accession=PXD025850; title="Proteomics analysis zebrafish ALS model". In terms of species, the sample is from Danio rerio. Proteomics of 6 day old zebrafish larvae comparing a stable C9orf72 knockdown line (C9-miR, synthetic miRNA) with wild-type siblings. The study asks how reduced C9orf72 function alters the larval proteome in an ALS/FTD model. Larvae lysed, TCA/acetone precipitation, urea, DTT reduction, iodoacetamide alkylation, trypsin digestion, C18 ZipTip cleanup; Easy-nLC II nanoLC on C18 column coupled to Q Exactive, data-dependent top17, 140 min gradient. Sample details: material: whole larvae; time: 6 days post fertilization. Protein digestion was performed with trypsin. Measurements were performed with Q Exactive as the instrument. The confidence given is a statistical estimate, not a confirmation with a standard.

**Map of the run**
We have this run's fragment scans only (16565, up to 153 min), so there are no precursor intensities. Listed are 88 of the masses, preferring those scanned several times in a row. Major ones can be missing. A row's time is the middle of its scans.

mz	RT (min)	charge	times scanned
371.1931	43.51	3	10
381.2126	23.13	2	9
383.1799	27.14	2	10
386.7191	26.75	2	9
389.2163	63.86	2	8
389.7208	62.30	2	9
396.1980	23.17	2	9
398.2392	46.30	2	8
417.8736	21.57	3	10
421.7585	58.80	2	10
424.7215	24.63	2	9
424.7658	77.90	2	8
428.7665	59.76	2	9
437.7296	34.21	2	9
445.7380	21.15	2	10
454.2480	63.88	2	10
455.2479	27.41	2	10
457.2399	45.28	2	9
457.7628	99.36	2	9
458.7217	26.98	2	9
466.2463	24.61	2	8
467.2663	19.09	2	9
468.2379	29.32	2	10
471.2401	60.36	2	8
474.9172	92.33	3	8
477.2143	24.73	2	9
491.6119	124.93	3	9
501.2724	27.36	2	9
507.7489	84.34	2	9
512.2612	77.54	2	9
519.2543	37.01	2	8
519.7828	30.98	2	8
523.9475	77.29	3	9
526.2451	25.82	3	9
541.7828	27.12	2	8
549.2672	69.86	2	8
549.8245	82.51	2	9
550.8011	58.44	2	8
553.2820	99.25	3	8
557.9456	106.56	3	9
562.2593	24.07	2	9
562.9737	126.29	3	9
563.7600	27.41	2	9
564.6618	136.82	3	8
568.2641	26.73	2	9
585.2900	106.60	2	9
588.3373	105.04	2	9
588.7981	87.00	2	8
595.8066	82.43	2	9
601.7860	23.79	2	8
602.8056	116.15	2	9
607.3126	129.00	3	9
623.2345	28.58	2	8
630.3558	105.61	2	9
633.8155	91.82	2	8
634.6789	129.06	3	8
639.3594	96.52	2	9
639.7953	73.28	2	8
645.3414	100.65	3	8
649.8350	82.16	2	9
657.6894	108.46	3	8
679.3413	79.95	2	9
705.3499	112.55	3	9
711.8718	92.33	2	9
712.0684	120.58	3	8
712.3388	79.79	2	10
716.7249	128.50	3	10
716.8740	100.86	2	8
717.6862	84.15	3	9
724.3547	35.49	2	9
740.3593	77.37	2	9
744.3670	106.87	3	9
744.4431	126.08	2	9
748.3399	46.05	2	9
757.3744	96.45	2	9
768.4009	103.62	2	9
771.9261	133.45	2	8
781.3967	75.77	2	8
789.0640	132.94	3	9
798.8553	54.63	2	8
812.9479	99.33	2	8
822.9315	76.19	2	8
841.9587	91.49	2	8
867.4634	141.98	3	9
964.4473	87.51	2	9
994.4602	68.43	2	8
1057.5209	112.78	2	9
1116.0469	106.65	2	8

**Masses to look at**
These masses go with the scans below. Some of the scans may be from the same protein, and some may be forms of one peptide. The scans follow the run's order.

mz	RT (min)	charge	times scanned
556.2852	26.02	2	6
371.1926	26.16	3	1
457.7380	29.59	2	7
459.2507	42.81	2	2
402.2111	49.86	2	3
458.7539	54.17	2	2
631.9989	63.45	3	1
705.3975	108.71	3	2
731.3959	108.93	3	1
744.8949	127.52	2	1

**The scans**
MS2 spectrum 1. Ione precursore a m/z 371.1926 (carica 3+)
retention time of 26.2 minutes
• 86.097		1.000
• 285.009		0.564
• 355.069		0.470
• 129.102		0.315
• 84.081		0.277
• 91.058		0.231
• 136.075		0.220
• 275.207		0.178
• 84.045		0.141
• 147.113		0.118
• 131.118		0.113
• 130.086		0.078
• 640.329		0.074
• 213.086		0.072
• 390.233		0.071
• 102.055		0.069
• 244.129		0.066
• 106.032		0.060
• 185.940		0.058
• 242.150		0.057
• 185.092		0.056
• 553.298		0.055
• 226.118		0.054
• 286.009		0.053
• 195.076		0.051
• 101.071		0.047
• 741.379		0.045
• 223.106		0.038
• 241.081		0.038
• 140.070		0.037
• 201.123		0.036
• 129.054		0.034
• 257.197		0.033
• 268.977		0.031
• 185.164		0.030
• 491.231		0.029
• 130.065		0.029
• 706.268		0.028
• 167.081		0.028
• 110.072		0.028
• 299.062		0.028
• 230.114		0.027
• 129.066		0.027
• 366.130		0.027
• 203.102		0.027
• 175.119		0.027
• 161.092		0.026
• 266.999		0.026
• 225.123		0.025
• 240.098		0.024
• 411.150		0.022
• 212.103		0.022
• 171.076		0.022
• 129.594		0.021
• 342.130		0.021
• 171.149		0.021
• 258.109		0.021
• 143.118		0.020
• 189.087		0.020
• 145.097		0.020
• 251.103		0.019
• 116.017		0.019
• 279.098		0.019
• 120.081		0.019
Putative peptide: LQETSYDKK
P(correct): 99%
Annotation: 147.113 -> y1, 275.207 -> y2, 390.233 -> y3, 553.298 -> y4, 640.329 -> y5, 741.379 -> y6, 242.150 -> b2, 129.102 -> y1-18, 130.086 -> y1-17, 257.197 -> y2-18, 129.594 -> y2-17(2+), 491.231 -> y8-17(2+), 225.123 -> b2-17, 366.130 -> int SYD, 84.045 -> imm. E-18, 84.081 -> imm. K-17, 86.097 -> imm. L/I, 101.071 -> imm. Q, 102.055 -> imm. E, 136.075 -> imm. Y

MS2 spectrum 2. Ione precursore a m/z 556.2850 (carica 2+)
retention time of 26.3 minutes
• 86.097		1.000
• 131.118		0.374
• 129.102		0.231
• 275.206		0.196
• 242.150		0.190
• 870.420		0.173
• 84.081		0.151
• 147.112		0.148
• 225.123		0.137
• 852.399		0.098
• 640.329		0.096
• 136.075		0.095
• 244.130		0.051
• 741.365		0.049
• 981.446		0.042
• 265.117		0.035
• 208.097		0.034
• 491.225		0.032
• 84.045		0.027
The same neutral mass as scan 1, in a different charge state and at about the same time. Recurring here: scan 1's b2, y1, y2 and y5.
Putative peptide: LQETSYDKK
P(correct): 99%
Annotation: 147.112 -> y1, 275.206 -> y2, 640.329 -> y5, 870.420 -> y7, 242.150 -> b2, 129.102 -> y1-18, 852.399 -> y7-18, 981.446 -> y8-17, 491.225 -> y8-17(2+), 225.123 -> b2-17, 244.130 -> int DK, 84.045 -> imm. E-18, 84.081 -> imm. K-17, 86.097 -> imm. L/I, 136.075 -> imm. Y

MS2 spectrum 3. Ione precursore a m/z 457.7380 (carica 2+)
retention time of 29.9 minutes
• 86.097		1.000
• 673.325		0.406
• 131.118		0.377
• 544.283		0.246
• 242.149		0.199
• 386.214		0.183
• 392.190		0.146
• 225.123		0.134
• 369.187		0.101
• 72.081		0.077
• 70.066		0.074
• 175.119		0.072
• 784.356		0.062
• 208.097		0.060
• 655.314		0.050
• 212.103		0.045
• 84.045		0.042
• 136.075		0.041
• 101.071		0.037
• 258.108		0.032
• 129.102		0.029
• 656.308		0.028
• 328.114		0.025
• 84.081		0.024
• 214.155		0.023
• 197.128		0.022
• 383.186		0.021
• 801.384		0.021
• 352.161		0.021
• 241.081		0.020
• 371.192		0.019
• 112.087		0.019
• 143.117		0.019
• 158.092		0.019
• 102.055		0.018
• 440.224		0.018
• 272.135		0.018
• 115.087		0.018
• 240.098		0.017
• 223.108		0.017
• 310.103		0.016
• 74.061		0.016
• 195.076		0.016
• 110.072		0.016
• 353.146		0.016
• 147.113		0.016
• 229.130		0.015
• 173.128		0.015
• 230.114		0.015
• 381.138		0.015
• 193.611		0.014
Putative peptide: LQESAPNR
P(correct): 99%
Annotation: 175.119 -> y1, 386.214 -> y3, 229.130 -> y4(2+), 544.283 -> y5, 673.325 -> y6, 801.384 -> y7, 242.149 -> b2, 371.192 -> b3, 158.092 -> y1-17, 272.135 -> y2-17, 369.187 -> y3-17, 440.224 -> y4-17, 655.314 -> y6-18, 784.356 -> y7-17, 392.190 -> y7-18(2+), 225.123 -> b2-17, 214.155 -> a2, 212.103 -> int PN, 230.114 -> int QE-28, 240.098 -> int QE-18, 258.108 -> int QE, 70.066 -> imm. P, 84.045 -> imm. E-18, 86.097 -> imm. L/I, 101.071 -> imm. Q, 102.055 -> imm. E, 112.087 -> imm. R-17

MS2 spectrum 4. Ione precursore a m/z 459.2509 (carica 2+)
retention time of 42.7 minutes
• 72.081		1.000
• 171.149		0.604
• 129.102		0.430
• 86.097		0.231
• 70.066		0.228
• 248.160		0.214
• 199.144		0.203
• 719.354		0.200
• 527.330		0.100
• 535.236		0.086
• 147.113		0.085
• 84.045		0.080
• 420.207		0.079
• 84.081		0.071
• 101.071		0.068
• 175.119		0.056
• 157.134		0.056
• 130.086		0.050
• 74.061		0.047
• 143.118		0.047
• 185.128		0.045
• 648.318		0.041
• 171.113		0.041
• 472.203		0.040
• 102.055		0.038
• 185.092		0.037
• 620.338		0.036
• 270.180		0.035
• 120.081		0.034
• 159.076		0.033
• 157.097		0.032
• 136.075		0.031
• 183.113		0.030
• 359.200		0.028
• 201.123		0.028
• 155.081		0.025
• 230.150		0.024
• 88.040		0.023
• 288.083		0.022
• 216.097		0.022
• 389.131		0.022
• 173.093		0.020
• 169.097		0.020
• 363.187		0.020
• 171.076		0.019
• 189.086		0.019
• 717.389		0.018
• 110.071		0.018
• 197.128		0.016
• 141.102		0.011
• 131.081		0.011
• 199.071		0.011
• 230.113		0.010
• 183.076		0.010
Putative peptide: VVALDGDTK
P(correct): 99%
Annotation: 147.113 -> y1, 248.160 -> y2, 363.187 -> y3, 420.207 -> y4, 535.236 -> y5, 648.318 -> y6, 719.354 -> y7, 199.144 -> b2, 270.180 -> b3, 129.102 -> y1-18, 130.086 -> y1-17, 230.150 -> y2-18, 171.149 -> a2, 143.118 -> int VA-28, 157.134 -> int AL-28, 171.113 -> int VA, 185.128 -> int AL, 288.083 -> int DGD, 389.131 -> int DGDT, 72.081 -> imm. V, 74.061 -> imm. T, 84.081 -> imm. K-17, 86.097 -> imm. L/I, 88.040 -> imm. D

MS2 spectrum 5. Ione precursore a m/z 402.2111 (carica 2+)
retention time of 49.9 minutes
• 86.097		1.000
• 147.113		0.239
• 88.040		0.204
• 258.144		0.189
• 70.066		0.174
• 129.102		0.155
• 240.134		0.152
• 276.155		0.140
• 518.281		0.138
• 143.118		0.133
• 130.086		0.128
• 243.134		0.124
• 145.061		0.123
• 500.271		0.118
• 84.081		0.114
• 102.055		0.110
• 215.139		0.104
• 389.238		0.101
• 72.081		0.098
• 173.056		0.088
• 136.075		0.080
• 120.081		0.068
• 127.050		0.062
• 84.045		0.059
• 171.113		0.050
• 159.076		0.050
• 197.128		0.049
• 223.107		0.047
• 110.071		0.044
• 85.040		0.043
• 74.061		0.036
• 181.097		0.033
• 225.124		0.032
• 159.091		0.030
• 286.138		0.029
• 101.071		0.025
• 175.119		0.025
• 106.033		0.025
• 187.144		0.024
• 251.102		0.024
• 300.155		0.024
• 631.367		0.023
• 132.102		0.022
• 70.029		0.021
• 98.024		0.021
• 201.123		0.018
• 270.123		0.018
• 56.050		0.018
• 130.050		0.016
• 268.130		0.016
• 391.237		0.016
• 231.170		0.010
Putative peptide: DGLEIEK
P(correct): 99%
Annotation: 147.113 -> y1, 276.155 -> y2, 389.238 -> y3, 518.281 -> y4, 631.367 -> y5, 173.056 -> b2, 286.138 -> b3, 129.102 -> y1-18, 130.086 -> y1-17, 500.271 -> y4-18, 268.130 -> b3-18, 88.040 -> a1, 145.061 -> a2, 258.144 -> a3, 143.118 -> int GL-28, 171.113 -> int GL, 215.139 -> int LE-28, 225.124 -> int LE-18, 243.134 -> int LE, 300.155 -> int GLE, 84.045 -> imm. E-18, 84.081 -> imm. K-17, 86.097 -> imm. L/I, 102.055 -> imm. E

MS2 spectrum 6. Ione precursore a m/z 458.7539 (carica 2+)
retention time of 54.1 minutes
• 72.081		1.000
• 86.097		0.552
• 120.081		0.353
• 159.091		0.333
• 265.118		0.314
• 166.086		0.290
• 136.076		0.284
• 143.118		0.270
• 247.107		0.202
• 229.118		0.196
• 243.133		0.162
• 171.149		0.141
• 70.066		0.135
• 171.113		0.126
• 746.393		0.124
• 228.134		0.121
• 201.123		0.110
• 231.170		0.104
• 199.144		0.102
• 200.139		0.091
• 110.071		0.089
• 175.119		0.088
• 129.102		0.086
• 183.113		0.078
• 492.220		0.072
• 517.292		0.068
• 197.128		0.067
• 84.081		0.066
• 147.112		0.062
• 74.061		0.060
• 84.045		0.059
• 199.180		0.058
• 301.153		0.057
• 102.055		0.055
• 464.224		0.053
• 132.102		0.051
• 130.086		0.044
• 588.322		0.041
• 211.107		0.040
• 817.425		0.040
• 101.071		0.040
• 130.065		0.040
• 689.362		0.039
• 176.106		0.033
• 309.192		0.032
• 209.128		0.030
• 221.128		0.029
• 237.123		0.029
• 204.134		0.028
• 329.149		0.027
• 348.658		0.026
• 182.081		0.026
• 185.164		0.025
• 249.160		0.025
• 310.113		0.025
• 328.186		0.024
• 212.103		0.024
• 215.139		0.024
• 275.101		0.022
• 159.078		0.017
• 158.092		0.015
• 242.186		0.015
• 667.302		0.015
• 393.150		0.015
Putative peptide: VAGTAGWVR
P(correct): 99%
Annotation: 175.119 -> y1, 517.292 -> y4, 588.322 -> y5, 689.362 -> y6, 746.393 -> y7, 817.425 -> y8, 171.113 -> b2, 228.134 -> b3, 158.092 -> y1-17, 143.118 -> a2, 200.139 -> a3, 301.153 -> int AGTA, 72.081 -> imm. V, 74.061 -> imm. T, 159.091 -> imm. W

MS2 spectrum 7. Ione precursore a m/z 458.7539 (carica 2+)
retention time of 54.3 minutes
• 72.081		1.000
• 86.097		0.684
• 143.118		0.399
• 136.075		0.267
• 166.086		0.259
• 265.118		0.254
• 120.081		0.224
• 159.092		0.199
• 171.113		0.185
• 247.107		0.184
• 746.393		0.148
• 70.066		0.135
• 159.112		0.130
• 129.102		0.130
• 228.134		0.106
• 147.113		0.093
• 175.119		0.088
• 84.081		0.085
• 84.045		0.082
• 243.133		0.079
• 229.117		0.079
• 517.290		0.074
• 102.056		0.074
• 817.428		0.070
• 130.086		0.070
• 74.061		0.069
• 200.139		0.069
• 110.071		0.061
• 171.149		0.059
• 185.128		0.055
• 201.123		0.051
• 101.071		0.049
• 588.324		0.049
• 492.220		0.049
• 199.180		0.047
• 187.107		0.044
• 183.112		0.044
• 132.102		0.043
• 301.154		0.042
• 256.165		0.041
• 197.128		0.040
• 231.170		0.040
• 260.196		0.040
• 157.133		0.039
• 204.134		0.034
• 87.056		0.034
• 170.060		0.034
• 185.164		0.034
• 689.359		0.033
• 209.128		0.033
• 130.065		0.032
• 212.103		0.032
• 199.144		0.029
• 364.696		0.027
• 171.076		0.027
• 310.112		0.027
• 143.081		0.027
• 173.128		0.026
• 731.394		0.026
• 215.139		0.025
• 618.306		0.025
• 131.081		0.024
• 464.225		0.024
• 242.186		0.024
Same precursor as scan 6 and at about the same time. Recurring here: that scan's b2, b3, y1, y4, y5, y7 and y8.
Putative peptide: VAGTAGWVR
P(correct): 99%
Annotation: 175.119 -> y1, 517.290 -> y4, 588.324 -> y5, 746.393 -> y7, 817.428 -> y8, 171.113 -> b2, 228.134 -> b3, 364.696 -> y7-18(2+), 143.118 -> a2, 200.139 -> a3, 72.081 -> imm. V, 74.061 -> imm. T, 159.092 -> imm. W

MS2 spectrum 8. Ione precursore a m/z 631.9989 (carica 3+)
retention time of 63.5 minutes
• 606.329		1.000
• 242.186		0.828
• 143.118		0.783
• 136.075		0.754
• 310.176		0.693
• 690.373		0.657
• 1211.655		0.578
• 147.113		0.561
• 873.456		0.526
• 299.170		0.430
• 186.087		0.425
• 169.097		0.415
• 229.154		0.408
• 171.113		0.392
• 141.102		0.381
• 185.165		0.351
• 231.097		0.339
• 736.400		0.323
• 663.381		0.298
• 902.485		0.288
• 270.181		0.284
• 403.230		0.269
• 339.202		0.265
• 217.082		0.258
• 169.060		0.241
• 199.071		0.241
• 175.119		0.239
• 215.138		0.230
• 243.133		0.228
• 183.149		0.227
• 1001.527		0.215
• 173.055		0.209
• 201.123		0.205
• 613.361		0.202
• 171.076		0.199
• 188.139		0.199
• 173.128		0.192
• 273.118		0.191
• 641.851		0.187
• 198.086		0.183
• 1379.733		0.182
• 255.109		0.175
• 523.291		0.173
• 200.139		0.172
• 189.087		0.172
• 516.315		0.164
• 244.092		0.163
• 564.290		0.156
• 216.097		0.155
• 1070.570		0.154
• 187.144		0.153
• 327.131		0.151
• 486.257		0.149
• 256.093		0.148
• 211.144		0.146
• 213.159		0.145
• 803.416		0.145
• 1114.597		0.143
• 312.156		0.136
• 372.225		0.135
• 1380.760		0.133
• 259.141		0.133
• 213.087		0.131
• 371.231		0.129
Putative peptide: LGQSEPAPLQHNVNVYK
P(correct): 99%
Annotation: 147.113 -> y1, 310.176 -> y2, 523.291 -> y4, 736.400 -> y6, 873.456 -> y7, 1114.597 -> y9, 1211.655 -> y10, 606.329 -> y10(2+), 641.851 -> y11(2+), 1379.733 -> y12, 690.373 -> y12(2+), 171.113 -> b2, 299.170 -> b3, 143.118 -> a2, 141.102 -> int PA-28, 169.097 -> int PA, 183.149 -> int PL-28, 186.087 -> int GQ, 189.087 -> int SE-28, 198.086 -> int QS-18, 199.071 -> int SE-18, 211.144 -> int PL, 216.097 -> int QS, 217.082 -> int SE, 255.109 -> int GQS-18, 273.118 -> int GQS, 339.202 -> int PLQ, 136.075 -> imm. Y

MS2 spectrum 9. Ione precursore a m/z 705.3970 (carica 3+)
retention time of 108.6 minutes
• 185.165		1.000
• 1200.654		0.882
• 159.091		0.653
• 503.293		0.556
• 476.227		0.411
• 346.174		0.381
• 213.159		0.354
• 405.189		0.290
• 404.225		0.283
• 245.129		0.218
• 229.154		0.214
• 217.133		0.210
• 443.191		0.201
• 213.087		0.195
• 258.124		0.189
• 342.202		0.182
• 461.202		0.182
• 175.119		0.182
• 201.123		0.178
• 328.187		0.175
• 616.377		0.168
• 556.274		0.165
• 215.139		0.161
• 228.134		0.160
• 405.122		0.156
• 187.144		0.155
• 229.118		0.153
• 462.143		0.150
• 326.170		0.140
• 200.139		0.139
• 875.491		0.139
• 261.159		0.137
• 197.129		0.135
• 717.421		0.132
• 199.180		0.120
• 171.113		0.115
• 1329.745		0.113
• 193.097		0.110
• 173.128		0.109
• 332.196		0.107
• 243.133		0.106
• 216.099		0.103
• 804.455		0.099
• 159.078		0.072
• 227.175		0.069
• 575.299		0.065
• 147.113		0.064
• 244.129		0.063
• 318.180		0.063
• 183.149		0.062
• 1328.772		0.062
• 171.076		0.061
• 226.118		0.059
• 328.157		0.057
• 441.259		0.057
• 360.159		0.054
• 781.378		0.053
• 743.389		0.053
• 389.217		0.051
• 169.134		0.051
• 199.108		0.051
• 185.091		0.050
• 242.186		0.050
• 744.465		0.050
Putative peptide: VIDPFTIKPLDASTIVASAR
P(correct): 99%
Annotation: 175.119 -> y1, 404.225 -> y4, 503.293 -> y5, 616.377 -> y6, 717.421 -> y7, 804.455 -> y8, 875.491 -> y9, 1200.654 -> y12, 213.159 -> b2, 328.187 -> b3, 185.165 -> a2, 326.170 -> int IDP, 346.174 -> int PFT, 461.202 -> int DPFT

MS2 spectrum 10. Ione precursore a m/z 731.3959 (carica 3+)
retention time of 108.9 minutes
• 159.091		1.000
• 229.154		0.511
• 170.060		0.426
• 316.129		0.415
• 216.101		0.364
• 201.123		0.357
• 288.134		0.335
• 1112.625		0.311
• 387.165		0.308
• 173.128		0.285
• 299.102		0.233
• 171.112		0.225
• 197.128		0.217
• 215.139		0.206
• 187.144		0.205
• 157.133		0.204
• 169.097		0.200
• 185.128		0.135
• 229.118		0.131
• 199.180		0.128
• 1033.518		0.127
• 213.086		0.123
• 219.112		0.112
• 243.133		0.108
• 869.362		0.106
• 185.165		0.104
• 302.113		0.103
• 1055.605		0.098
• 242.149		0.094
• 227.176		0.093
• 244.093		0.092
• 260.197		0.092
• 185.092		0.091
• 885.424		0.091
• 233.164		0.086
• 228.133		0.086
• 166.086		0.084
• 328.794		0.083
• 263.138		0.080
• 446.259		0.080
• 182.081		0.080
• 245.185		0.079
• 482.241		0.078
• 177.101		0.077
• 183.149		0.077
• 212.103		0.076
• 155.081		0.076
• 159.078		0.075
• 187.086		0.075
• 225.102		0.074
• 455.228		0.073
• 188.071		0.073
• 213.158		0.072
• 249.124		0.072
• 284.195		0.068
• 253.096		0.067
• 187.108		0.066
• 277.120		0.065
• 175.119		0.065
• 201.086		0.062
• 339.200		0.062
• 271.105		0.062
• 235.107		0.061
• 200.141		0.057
Putative peptide: WEAIVGSTHVGGPTQLLDALK
P(correct): 90%
Annotation: 260.197 -> y2, 446.259 -> y4, 1055.605 -> y10, 1112.625 -> y11, 316.129 -> b2, 387.165 -> b3, 482.241 -> b4-18, 288.134 -> a2, 212.103 -> int GGP, 284.195 -> int AIV, 159.091 -> imm. W

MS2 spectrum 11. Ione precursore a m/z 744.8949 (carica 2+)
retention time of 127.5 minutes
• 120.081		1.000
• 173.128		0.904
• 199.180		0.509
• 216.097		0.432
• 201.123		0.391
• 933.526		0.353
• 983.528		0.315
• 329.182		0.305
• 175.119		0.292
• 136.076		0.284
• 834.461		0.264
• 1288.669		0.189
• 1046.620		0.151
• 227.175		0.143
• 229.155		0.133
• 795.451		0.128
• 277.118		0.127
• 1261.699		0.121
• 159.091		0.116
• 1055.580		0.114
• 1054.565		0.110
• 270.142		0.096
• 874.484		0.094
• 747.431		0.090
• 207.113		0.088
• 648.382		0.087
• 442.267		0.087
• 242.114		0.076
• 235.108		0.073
Putative peptide: TVSFASTFAAFLAR
P(correct): 90%
Annotation: 175.119 -> y1, 648.382 -> y6, 795.451 -> y7, 983.528 -> y9, 1054.565 -> y10, 1288.669 -> y12, 201.123 -> b2, 270.142 -> b3-18, 173.128 -> a2, 207.113 -> int SF-28, 235.108 -> int SF, 120.081 -> imm. F
Probably mixed in: LISQIVSSITASLR [z=2] - 227.175 -> b2, 442.267 -> b4, 747.431 -> y7, 834.461 -> y8, 1046.620 -> y10

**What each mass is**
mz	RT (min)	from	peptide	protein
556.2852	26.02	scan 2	LQETSYDKK	tpt1
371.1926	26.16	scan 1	LQETSYDKK	tpt1
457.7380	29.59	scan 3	LQESAPNR	tpt1
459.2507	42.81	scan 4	VVALDGDTK	tktb
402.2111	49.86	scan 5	DGLEIEK	tpt1
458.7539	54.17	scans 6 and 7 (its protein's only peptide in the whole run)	VAGTAGWVR	slc3a2a (rests on one peptide)
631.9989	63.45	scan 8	LGQSEPAPLQHNVNVYK	tktb
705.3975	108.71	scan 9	VIDPFTIKPLDASTIVASAR	tktb
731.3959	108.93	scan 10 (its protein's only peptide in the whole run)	WEAIVGSTHVGGPTQLLDALK	stxbp1a (rests on one peptide)
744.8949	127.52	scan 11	TVSFASTFAAFLAR	tktb

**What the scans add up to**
- Scans 1, 2, 3 and 5: 3 peptides of Translationally-controlled tumor protein homolog (tpt1, Q9DGK4). These scans cover residues 77-85, 102-109 and 164-170 of its 171 residues.
- Scans 4, 8, 9 and 11: 4 peptides of transketolase (tktb, Q6PHI8). These scans cover residues 186-202, 338-346, 385-398 and 534-553 of its 625 residues.